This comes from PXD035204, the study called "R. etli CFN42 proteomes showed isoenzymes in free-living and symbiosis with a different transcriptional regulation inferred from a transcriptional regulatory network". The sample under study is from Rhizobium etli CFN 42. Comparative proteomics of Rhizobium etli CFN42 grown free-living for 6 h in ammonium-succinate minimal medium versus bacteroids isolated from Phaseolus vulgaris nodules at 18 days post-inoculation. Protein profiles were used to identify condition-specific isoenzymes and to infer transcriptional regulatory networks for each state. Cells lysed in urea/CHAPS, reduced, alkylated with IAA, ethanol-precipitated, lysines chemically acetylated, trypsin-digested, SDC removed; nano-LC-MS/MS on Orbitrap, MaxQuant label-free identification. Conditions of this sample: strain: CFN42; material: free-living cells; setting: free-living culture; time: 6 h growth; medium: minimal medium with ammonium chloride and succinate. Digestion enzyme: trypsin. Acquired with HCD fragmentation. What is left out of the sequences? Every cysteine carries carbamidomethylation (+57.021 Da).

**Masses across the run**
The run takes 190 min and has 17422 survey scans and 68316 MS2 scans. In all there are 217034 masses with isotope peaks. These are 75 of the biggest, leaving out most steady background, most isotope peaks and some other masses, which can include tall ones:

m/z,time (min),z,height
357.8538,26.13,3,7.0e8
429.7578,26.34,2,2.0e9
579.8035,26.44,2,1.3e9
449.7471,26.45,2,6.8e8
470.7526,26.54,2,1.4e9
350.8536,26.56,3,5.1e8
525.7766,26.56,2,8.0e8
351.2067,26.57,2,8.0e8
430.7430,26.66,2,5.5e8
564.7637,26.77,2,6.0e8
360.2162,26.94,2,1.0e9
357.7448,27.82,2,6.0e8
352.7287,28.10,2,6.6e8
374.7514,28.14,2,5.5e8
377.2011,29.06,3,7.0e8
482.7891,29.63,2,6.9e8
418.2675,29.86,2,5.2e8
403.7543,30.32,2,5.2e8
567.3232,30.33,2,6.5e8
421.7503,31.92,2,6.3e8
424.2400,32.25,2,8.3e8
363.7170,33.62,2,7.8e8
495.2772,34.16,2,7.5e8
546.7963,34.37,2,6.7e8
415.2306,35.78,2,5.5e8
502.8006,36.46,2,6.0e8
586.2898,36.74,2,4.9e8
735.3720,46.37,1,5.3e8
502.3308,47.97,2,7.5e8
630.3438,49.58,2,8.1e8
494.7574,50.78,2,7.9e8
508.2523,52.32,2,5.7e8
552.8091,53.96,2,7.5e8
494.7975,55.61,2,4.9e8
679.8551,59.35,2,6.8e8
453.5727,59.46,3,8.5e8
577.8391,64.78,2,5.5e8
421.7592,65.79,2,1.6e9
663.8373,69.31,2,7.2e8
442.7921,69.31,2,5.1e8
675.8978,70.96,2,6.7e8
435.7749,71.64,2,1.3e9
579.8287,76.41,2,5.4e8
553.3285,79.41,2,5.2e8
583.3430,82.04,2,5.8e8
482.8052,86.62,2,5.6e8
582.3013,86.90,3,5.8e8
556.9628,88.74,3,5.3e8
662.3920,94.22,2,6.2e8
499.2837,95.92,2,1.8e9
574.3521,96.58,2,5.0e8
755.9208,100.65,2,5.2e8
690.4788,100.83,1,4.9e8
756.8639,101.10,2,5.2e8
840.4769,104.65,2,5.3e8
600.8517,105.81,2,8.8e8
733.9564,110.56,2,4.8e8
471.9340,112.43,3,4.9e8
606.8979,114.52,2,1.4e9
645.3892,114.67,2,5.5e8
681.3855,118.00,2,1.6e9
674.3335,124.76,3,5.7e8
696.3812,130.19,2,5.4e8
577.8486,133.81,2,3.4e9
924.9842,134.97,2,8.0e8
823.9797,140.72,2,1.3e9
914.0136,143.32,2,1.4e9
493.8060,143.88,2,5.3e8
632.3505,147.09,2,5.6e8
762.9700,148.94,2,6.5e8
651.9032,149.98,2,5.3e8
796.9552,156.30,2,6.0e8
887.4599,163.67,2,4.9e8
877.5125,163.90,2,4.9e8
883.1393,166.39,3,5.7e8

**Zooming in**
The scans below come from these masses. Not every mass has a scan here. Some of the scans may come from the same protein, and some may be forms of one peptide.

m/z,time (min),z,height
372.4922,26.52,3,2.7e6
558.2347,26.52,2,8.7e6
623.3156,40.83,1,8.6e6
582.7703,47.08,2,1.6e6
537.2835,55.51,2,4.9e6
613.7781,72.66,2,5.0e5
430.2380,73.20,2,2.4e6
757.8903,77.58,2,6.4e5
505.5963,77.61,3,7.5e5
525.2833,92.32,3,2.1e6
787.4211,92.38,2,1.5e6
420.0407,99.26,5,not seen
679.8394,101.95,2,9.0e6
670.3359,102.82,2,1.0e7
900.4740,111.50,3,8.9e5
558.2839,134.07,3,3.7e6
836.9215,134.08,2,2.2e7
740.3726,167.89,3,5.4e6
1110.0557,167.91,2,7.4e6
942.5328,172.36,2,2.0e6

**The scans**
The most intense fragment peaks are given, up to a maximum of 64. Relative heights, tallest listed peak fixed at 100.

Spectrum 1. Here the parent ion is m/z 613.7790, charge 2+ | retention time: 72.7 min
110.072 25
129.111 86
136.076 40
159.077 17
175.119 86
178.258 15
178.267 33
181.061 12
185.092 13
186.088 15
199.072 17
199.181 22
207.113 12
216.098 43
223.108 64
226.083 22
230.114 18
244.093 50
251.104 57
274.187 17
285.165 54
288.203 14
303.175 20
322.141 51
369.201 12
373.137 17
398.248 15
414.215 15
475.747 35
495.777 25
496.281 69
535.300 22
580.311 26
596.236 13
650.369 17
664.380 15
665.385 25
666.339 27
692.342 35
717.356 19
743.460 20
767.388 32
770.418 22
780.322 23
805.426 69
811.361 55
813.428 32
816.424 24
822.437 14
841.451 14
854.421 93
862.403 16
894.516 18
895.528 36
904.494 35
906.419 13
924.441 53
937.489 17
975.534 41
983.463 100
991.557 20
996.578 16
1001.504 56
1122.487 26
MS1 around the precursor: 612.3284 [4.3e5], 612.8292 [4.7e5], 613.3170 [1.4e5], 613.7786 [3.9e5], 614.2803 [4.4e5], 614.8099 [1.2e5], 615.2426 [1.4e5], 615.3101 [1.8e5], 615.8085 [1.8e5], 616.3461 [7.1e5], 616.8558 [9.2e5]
Fragment ions: 175.119 y1, 274.187 y2, 535.300 y4, 666.339 y5, 767.388 y6, 854.421 y7, 983.463 y8, 244.093 b2, 373.137 b3, 226.083 b2-H2O, 216.098 a2
Sequences that fit:
- NEESTMNFVR (99%)

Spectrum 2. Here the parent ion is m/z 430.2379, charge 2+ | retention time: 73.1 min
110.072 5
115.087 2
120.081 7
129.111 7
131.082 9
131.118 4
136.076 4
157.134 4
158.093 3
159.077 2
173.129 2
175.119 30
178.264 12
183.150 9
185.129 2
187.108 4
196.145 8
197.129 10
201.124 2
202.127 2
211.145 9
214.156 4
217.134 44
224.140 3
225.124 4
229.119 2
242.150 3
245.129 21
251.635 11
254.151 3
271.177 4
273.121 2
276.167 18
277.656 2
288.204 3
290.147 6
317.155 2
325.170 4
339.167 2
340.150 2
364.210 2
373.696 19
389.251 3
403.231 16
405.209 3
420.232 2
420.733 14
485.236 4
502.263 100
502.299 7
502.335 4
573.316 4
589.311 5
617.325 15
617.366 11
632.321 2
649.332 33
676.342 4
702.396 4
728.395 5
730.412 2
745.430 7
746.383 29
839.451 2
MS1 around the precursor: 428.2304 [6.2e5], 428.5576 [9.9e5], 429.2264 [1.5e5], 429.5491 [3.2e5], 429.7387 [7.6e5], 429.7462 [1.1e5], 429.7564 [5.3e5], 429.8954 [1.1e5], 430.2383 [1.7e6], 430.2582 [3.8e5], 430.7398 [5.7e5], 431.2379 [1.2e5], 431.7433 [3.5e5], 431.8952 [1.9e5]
Fragment ions: 175.119 y1, 276.167 y2, 405.209 y3, 502.263 y4, 251.635 y4++, 649.332 y5, 325.170 y5++, 746.383 y6, 373.696 y6++, 211.145 b2, 158.093 y1-NH3, 485.236 y4-NH3, 183.150 a2, 217.134 int(PF-CO), 245.129 int(PF), 120.081 F immonium
Sequences that fit:
- IPFPETR (90%)

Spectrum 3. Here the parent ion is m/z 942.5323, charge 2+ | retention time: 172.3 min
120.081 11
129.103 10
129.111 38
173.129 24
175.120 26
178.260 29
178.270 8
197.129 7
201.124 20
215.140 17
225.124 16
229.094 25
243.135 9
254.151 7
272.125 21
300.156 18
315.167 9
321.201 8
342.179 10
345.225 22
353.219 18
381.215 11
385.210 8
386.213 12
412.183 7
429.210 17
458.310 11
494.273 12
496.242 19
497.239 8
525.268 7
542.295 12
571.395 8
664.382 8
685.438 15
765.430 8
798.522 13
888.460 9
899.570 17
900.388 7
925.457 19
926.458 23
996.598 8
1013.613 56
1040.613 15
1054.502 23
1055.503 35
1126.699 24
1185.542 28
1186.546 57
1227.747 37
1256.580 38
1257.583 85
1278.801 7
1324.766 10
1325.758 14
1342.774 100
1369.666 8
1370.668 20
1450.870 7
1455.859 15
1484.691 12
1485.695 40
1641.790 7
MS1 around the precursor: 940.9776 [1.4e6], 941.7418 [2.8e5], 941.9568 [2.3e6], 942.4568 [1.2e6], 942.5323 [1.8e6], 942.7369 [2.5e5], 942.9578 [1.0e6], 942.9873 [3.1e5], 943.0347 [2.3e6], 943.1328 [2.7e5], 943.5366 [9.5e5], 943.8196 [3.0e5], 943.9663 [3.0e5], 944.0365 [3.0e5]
Fragment ions: 175.120 y1, 345.225 y3, 458.310 y4, 571.395 y5, 685.438 y6, 798.522 y7, 899.570 y8, 1013.613 y9, 1126.699 y10, 1227.747 y11, 1342.774 y12, 1455.859 y13, 201.124 b2, 315.167 b3, 429.210 b4, 542.295 b5, 1324.766 y12-H2O, 1325.758 y12-NH3, 412.183 b4-NH3, 525.268 b5-NH3, 173.129 a2, 342.179 int(NNI)
Sequences that fit:
- TVNNIDTLNTLNLLGLR (99%)
Further peaks fit a co-eluting peptide: ELGVDIAMECTGIFTAR/2 at m/z 941.96, with 243.135 b2, 300.156 b3, 494.273 y4, 664.382 y6, 765.430 y7, 925.457 y8, 1054.502 y9, 1185.542 y10, 1256.580 y11, 1369.666 y12, 1484.691 y13

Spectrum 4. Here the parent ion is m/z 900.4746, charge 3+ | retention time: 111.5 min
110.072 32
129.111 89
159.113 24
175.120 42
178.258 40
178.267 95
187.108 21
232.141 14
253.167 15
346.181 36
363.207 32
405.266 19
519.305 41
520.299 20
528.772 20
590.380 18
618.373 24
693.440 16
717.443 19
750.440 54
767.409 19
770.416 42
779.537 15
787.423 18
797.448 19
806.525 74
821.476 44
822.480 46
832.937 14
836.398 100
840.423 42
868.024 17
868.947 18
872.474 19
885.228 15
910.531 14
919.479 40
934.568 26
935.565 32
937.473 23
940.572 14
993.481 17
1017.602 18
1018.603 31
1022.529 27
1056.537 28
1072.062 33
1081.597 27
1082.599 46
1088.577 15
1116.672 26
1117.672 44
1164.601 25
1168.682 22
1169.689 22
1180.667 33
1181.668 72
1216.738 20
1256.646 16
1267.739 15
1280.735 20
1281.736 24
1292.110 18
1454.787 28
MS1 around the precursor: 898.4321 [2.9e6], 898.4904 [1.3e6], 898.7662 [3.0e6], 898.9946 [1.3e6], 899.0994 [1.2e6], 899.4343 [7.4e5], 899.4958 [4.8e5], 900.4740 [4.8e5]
Fragment ions: 175.120 y1, 797.448 y7, 910.531 y8, 868.947 y17++, 937.473 y18++, 1022.529 y20++, 1072.062 y21++, 187.108 b2, 159.113 a2, 110.072 H immonium
Sequences that fit:
- SVVN[+0.9840]GVVGLHATGGSTNHTLHLVAMAR (85%)

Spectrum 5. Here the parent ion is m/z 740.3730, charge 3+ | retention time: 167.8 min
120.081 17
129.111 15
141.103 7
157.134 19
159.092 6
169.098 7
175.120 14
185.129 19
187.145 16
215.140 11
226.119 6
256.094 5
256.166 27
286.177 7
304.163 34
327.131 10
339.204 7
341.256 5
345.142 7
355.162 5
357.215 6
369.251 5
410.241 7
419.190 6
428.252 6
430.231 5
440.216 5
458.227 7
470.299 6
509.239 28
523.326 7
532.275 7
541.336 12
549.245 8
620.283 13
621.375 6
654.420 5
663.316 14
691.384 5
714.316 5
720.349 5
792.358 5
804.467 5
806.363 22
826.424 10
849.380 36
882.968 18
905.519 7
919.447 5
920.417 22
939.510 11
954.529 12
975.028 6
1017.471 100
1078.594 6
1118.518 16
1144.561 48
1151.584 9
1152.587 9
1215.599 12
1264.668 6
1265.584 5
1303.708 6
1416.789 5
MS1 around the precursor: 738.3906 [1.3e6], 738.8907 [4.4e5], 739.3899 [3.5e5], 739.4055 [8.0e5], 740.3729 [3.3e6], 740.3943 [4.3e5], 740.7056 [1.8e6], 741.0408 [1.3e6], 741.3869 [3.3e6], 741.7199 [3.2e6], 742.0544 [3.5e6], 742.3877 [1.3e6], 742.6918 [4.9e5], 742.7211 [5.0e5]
Fragment ions: 175.120 y1, 304.163 y2, 419.190 y3, 532.275 y4, 663.316 y5, 792.358 y6, 849.380 y7, 920.417 y8, 1017.471 y9, 509.239 y9++, 1118.518 y10, 1265.584 y11, 185.129 b2, 256.166 b3, 369.251 b4, 470.299 b5, 541.336 b6, 654.420 b7, 954.529 b10, 523.326 b6-H2O, 157.134 a2, 341.256 a4, 141.103 int(PA-CO), 169.098 int(PA), 187.145 int(IT-CO), 215.140 int(IT), 226.119 int(PAG), 286.177 int(AIT), 355.162 int(PAGE), 357.215 int(AITA), 120.081 F immonium
Sequences that fit:
- ALAITALGNEFTPAGEMIDER (99%)

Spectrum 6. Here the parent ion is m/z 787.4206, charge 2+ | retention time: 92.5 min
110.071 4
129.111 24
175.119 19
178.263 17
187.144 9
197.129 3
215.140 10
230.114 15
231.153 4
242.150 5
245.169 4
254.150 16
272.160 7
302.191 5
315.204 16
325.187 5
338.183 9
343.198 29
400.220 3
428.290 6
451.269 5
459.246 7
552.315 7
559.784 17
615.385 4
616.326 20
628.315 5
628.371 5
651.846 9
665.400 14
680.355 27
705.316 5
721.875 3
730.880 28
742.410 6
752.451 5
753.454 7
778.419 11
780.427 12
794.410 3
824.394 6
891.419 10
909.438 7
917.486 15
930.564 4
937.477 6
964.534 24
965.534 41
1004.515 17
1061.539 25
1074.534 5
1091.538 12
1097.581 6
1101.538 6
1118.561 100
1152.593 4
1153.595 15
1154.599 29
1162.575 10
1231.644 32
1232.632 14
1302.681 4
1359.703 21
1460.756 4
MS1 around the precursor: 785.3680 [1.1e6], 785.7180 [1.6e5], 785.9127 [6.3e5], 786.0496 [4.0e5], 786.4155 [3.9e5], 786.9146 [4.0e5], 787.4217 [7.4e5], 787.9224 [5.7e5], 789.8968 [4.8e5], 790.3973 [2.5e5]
Fragment ions: 175.119 y1, 338.183 y2, 451.269 y3, 552.315 y4, 665.400 y5, 780.427 y6, 917.486 y7, 459.246 y7++, 1004.515 y8, 1061.539 y9, 1118.561 y10, 559.784 y10++, 1231.644 y11, 616.326 y11++, 1302.681 y12, 651.846 y12++, 1359.703 y13, 680.355 y13++, 1460.756 y14, 730.880 y14++, 215.140 b2, 272.160 b3, 343.198 b4, 794.410 b9, 909.438 b10, 1101.538 y10-NH3, 721.875 y14-H2O++, 197.129 b2-H2O, 254.150 b3-H2O, 325.187 b4-H2O, 187.144 a2, 315.204 a4, 778.419 p-H2O++, 230.114 int(TGA), 242.150 int(GAL), 110.071 H immonium
Sequences that fit:
- ITGALGGSHDLTIYR (99%)

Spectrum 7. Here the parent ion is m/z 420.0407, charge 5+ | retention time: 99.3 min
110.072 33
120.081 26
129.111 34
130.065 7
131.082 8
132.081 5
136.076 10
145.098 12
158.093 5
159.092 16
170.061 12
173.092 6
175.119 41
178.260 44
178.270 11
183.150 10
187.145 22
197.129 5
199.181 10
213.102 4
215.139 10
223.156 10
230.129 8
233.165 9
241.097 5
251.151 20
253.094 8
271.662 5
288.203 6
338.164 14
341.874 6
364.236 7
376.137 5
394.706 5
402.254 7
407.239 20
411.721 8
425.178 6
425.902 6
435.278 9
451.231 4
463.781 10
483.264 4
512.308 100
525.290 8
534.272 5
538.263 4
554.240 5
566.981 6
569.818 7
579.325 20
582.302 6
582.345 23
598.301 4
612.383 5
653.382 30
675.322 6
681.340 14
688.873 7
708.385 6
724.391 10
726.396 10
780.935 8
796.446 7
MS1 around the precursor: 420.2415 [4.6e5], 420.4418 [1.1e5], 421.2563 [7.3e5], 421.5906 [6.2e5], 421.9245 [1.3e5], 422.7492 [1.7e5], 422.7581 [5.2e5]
Fragment ions: 175.119 y1, 271.662 y4++, 407.239 y7++, 463.781 y8++, 512.308 y9++, 341.874 y9+++, 569.818 y10++, 425.902 y11+++, 688.873 y12++, 724.391 y13++, 483.264 y13+++, 780.935 y14++, 173.092 b2, 158.093 y1-NH3, 525.290 y4-NH3, 796.446 y7-NH3, 145.098 a2, 364.236 int(LLH), 425.178 int(ATHD), 110.072 H immonium
Sequences that fit:
- ATLLHLATHDPLTGLPNRR (99%)

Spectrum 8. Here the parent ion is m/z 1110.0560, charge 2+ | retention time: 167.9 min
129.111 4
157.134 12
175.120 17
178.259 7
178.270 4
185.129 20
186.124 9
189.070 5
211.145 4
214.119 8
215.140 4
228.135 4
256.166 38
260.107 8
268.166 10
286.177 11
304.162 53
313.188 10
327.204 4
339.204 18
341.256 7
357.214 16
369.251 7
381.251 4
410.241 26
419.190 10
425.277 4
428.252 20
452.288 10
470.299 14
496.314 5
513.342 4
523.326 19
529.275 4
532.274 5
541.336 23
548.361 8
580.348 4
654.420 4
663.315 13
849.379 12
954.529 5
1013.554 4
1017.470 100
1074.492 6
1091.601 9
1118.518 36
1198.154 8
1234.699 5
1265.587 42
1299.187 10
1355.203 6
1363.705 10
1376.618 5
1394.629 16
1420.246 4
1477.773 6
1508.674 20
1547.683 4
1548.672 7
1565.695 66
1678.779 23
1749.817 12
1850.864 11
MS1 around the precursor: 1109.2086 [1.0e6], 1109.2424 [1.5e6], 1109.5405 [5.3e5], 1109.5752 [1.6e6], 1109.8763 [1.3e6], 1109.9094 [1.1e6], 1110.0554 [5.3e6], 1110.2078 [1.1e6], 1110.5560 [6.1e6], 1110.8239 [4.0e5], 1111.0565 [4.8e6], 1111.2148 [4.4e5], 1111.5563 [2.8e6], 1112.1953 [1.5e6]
The same neutral mass as scan 5, in a different charge state and at about the same time. Recurring here: that scan's y2, y3, y4, y5, y7, y9, y10 and y11.
Fragment ions: 175.120 y1, 304.162 y2, 419.190 y3, 532.274 y4, 663.315 y5, 849.379 y7, 1017.470 y9, 1118.518 y10, 1265.587 y11, 1394.629 y12, 1508.674 y13, 1565.695 y14, 1678.779 y15, 1749.817 y16, 1850.864 y17, 185.129 b2, 256.166 b3, 369.251 b4, 470.299 b5, 541.336 b6, 654.420 b7, 954.529 b10, 1376.618 y12-H2O, 1547.683 y14-H2O, 1548.672 y14-NH3, 452.288 b5-H2O, 523.326 b6-H2O, 157.134 a2, 341.256 a4, 513.342 a6, 215.140 int(IT), 268.166 int(AIT-H2O), 286.177 int(AIT), 357.214 int(AITA)
Sequences that fit:
- ALAITALGNEFTPAGEMIDER (99%)

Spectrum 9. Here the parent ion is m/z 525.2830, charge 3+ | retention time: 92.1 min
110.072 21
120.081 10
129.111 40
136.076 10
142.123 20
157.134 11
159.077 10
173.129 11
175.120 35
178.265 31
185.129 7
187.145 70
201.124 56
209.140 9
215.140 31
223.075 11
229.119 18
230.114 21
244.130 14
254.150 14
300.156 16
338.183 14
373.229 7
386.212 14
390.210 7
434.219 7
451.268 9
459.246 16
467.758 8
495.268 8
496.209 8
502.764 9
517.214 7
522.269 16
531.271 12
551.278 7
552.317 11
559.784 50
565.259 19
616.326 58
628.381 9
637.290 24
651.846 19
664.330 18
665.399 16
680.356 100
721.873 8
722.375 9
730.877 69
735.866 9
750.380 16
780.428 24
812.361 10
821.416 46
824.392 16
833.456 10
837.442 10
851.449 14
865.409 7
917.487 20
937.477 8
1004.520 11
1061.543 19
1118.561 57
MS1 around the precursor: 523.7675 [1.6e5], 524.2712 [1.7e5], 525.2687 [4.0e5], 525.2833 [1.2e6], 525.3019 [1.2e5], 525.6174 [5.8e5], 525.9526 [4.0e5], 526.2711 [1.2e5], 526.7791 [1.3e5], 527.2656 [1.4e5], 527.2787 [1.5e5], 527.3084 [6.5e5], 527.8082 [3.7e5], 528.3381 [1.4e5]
Same neutral mass as scan 6, at another charge and at about the same time. Recurring here: scan 6's y8, y9, y10, y10++, y11++, y12++, y13++ and y14++.
Fragment ions: 175.120 y1, 338.183 y2, 451.268 y3, 552.317 y4, 665.399 y5, 780.428 y6, 917.487 y7, 459.246 y7++, 1004.520 y8, 502.764 y8++, 1061.543 y9, 531.271 y9++, 1118.561 y10, 559.784 y10++, 616.326 y11++, 651.846 y12++, 680.356 y13++, 730.877 y14++, 215.140 b2, 522.269 y9-H2O++, 721.873 y14-H2O++, 254.150 b3-H2O, 187.145 a2, 157.134 int(AL-CO), 159.077 int(TG), 185.129 int(AL), 201.124 int(DL-CO), 229.119 int(DL), 230.114 int(TGA), 110.072 H immonium, 136.076 Y immonium, 722.375 y14-H2O++ isotope
Sequences that fit:
- ITGALGGSHDLTIYR (99%)

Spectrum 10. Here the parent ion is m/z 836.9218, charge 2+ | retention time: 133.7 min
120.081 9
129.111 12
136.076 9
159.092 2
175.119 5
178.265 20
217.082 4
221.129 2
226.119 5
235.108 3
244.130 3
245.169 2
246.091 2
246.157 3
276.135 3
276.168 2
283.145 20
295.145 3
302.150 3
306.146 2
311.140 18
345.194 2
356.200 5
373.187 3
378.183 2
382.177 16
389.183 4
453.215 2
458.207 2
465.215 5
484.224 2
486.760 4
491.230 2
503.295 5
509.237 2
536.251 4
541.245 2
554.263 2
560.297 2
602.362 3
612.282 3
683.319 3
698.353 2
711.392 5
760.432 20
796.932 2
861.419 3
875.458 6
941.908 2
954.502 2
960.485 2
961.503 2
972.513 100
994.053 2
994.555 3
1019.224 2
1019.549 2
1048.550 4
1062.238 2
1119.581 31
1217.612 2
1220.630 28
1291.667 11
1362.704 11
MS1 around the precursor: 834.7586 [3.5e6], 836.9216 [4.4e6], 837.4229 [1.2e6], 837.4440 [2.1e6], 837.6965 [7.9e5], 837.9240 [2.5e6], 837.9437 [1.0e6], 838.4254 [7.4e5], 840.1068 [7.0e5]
Fragment ions: 175.119 y1, 276.168 y2, 503.295 y5, 602.362 y6, 760.432 y8, 875.458 y9, 972.513 y10, 486.760 y10++, 1119.581 y11, 560.297 y11++, 1220.630 y12, 1291.667 y13, 1362.704 y14, 311.140 b2, 382.177 b3, 453.215 b4, 554.263 b5, 954.502 y10-H2O, 536.251 b5-H2O, 683.319 b6-H2O, 283.145 a2, 226.119 int(AAT-H2O), 235.108 int(YA), 244.130 int(AAT), 306.146 int(YAA), 120.081 F immonium, 136.076 Y immonium
Sequences that fit:
- FYAATFPDSAVGAVTR (99%)

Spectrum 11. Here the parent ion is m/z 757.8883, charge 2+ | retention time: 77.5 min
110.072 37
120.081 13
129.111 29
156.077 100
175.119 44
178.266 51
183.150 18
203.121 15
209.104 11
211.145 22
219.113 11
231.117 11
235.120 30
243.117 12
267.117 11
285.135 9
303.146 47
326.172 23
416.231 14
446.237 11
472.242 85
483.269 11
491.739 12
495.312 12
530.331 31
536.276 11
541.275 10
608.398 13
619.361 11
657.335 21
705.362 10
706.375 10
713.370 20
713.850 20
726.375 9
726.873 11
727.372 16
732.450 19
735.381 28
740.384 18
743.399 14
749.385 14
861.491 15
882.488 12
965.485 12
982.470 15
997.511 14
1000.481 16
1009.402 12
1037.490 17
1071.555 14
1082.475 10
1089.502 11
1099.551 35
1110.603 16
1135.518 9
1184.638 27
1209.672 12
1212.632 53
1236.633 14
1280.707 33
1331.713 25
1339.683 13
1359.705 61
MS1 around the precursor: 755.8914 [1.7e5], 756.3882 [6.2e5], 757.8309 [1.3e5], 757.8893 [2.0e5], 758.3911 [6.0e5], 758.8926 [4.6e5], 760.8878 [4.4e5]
Fragment ions: 156.077 y1, 303.146 y2, 416.231 y3, 657.335 b7, 1000.481 b11, 1099.551 b12, 1212.632 b13, 1359.705 b14, 285.135 y2-H2O, 982.470 b11-H2O, 491.739 b11-H2O++, 541.275 b12-H2O++, 1071.555 a12, 1184.638 a13, 1331.713 a14, 749.385 p-NH3++, 110.072 H immonium, 120.081 F immonium
Sequences that fit:
- RAVGASDQGASVLFH (90%)

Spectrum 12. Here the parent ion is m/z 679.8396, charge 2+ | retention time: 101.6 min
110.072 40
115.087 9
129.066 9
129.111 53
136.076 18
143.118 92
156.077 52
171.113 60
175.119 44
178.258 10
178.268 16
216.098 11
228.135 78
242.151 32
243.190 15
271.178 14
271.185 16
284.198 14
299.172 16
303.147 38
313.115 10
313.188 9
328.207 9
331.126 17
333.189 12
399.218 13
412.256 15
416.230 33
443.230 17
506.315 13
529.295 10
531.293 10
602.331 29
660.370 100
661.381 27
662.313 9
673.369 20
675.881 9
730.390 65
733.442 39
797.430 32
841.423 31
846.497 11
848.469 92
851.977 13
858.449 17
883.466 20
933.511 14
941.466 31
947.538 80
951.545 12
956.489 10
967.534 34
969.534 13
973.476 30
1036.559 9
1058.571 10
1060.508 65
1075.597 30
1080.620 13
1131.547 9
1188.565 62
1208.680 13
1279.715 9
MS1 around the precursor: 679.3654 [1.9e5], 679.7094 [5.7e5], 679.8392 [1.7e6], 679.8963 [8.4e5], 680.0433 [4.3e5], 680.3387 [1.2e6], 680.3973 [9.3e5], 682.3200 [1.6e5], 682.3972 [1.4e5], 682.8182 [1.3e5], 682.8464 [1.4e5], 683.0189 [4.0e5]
Compared with scan 11, this peptide measures about 156.10 Da lighter. The peaks in common include scan 11's y1, y2 and y3.
Fragment ions: 156.077 y1, 303.147 y2, 416.230 y3, 602.331 y5, 673.369 y6, 730.390 y7, 858.449 y8, 973.476 y9, 1060.508 y10, 1131.547 y11, 1188.565 y12, 171.113 b2, 228.135 b3, 299.172 b4, 841.423 y8-NH3, 143.118 a2, 271.178 a4, 129.066 int(GA), 216.098 int(GAS), 313.115 int(SDQ-H2O), 331.126 int(SDQ), 110.072 H immonium
Sequences that fit:
- AVGASDQGASVLFH (99%)

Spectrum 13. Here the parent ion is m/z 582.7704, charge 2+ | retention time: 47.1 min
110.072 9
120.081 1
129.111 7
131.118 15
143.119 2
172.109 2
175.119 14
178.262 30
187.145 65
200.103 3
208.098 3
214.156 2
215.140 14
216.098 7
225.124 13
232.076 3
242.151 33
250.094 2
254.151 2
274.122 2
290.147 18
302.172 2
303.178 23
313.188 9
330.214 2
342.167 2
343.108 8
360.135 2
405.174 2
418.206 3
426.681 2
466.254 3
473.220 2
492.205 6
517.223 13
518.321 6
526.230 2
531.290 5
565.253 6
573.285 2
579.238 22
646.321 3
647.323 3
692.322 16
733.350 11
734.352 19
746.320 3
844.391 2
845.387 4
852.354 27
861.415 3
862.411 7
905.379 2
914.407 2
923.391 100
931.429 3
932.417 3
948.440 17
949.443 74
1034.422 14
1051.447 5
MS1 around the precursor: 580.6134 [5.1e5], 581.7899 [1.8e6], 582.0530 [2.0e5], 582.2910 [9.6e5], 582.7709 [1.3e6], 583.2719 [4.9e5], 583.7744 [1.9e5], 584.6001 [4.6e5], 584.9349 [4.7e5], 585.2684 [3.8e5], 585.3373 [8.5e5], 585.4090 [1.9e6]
Fragment ions: 175.119 y1, 290.147 y2, 405.174 y3, 492.205 y4, 579.238 y5, 692.322 y6, 852.354 y7, 426.681 y7++, 923.391 y8, 1051.447 y9, 526.230 y9++, 242.151 b2, 313.188 b3, 473.220 b4, 905.379 y8-H2O, 1034.422 y9-NH3, 517.223 y9-H2O++, 225.124 b2-NH3, 214.156 a2, 172.109 int(QA-CO), 200.103 int(QA), 232.076 int(AC), 274.122 int(CL), 360.135 int(QAC)
Sequences that fit:
- IQACLSSDDR (99%)

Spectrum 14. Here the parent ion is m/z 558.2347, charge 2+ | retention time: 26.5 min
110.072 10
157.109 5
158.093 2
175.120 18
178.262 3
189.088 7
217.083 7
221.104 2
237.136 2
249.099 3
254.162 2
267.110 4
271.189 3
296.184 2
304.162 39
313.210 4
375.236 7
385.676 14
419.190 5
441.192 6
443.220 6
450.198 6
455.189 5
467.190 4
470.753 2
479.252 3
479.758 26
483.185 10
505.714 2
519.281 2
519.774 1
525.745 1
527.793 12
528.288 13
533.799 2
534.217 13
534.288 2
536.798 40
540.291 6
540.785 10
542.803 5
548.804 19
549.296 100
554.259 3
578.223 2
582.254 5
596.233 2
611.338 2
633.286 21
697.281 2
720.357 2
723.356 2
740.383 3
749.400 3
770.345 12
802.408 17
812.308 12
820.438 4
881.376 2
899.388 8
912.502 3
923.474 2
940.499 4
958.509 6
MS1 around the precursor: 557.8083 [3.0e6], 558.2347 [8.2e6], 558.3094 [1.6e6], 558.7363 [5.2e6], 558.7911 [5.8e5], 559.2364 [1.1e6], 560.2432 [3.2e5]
Fragment ions: 175.120 y1, 304.162 y2, 419.190 y3, 534.217 y4, 633.286 y5, 770.345 y6, 385.676 y6++, 899.388 y7, 450.198 y7++, 217.083 b2, 483.185 b4, 582.254 b5, 697.281 b6, 812.308 b7, 157.109 y1-H2O, 158.093 y1-NH3, 881.376 y7-H2O, 441.192 y7-H2O++, 505.714 y8-H2O++, 189.088 a2, 455.189 a4, 554.259 a5, 467.190 int(HVDD), 110.072 H immonium
Sequences that fit:
- SEEHVDDER (99%)
Further peaks fit a co-eluting peptide: RRPSNESIR/2 at m/z 557.81, with 313.210 b2, 375.236 y3, 611.338 b5, 740.383 b6, 802.408 y7, 940.499 b8, 958.509 y8

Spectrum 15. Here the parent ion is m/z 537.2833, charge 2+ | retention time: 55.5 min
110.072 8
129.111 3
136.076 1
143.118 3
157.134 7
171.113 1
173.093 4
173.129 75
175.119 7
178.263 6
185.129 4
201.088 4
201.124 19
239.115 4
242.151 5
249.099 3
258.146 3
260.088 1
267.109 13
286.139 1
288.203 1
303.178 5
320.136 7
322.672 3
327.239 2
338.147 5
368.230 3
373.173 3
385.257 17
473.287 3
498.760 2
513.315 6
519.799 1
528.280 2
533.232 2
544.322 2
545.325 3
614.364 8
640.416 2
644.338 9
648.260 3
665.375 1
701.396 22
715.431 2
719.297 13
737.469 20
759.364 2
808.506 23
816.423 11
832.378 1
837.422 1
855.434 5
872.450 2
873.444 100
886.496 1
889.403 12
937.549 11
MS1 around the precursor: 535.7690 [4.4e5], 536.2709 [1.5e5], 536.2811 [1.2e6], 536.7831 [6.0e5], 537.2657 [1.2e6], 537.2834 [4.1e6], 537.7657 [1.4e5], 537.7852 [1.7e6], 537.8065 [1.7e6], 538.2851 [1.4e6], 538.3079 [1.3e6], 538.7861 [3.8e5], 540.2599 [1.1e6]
Fragment ions: 175.119 y1, 288.203 y2, 385.257 y3, 513.315 y4, 614.364 y5, 701.396 y6, 816.423 y7, 873.444 y8, 201.124 b2, 258.146 b3, 373.173 b4, 368.230 y3-NH3, 855.434 y8-H2O, 173.129 a2, 528.280 p-H2O++, 143.118 int(LG-CO), 171.113 int(LG), 260.088 int(GDS), 286.139 int(LGD)
Sequences that fit:
- SLGDSTQPLR (99%)

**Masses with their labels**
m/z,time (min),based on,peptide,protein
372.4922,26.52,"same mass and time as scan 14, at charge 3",SEEHVDDER,Sensory box/GGDEF family protein (Q2K6X0)
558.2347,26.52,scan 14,SEEHVDDER,Sensory box/GGDEF family protein (Q2K6X0)
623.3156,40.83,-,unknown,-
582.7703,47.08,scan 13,IQACLSSDDR,Sensory box/GGDEF family protein (Q2K6X0)
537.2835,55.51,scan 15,SLGDSTQPLR,Sensory box/GGDEF family protein (Q2K6X0)
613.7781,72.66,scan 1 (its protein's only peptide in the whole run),NEESTMNFVR,Hypothetical conserved protein (Q2KB05) (rests on one peptide)
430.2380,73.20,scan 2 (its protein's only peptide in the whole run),IPFPETR,Probable murein transglycosylase protein (Q2KAF3) (rests on one peptide)
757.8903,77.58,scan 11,RAVGASDQGASVLFH,edd
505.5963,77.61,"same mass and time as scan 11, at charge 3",RAVGASDQGASVLFH,edd
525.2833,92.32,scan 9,ITGALGGSHDLTIYR,Sensory box/GGDEF family protein (Q2K6X0)
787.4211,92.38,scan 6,ITGALGGSHDLTIYR,Sensory box/GGDEF family protein (Q2K6X0)
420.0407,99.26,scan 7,ATLLHLATHDPLTGLPNRR,Sensory box/GGDEF family protein (Q2K6X0)
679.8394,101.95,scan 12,AVGASDQGASVLFH,edd
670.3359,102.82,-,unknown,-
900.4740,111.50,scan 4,SVVN[+0.9840]GVVGLHATGGSTNHTLHLVAMAR,edd
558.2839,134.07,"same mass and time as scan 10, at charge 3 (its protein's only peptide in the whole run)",FYAATFPDSAVGAVTR,Hypothetical conserved protein (Q2K723) (rests on one peptide)
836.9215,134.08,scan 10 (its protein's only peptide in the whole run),FYAATFPDSAVGAVTR,Hypothetical conserved protein (Q2K723) (rests on one peptide)
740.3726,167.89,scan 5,ALAITALGNEFTPAGEMIDER,edd
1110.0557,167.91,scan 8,ALAITALGNEFTPAGEMIDER,edd
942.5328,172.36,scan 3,TVNNIDTLNTLNLLGLR,Sensory box/GGDEF family protein (Q2K6X0)

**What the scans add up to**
- Scans 3, 6, 7, 9, 13, 14 and 15: 6 peptides of Sensory box/GGDEF family protein (RHE_CH02645, Q2K6X0). These scans cover residues 71-95, 105-132, 185-194 and 422-438 of its 548 residues.
- Scans 4, 5, 8, 11 and 12: 4 peptides of Phosphogluconate dehydratase (edd, Q2KCB8). These scans cover residues 267-314 and 592-606 of its 606 residues.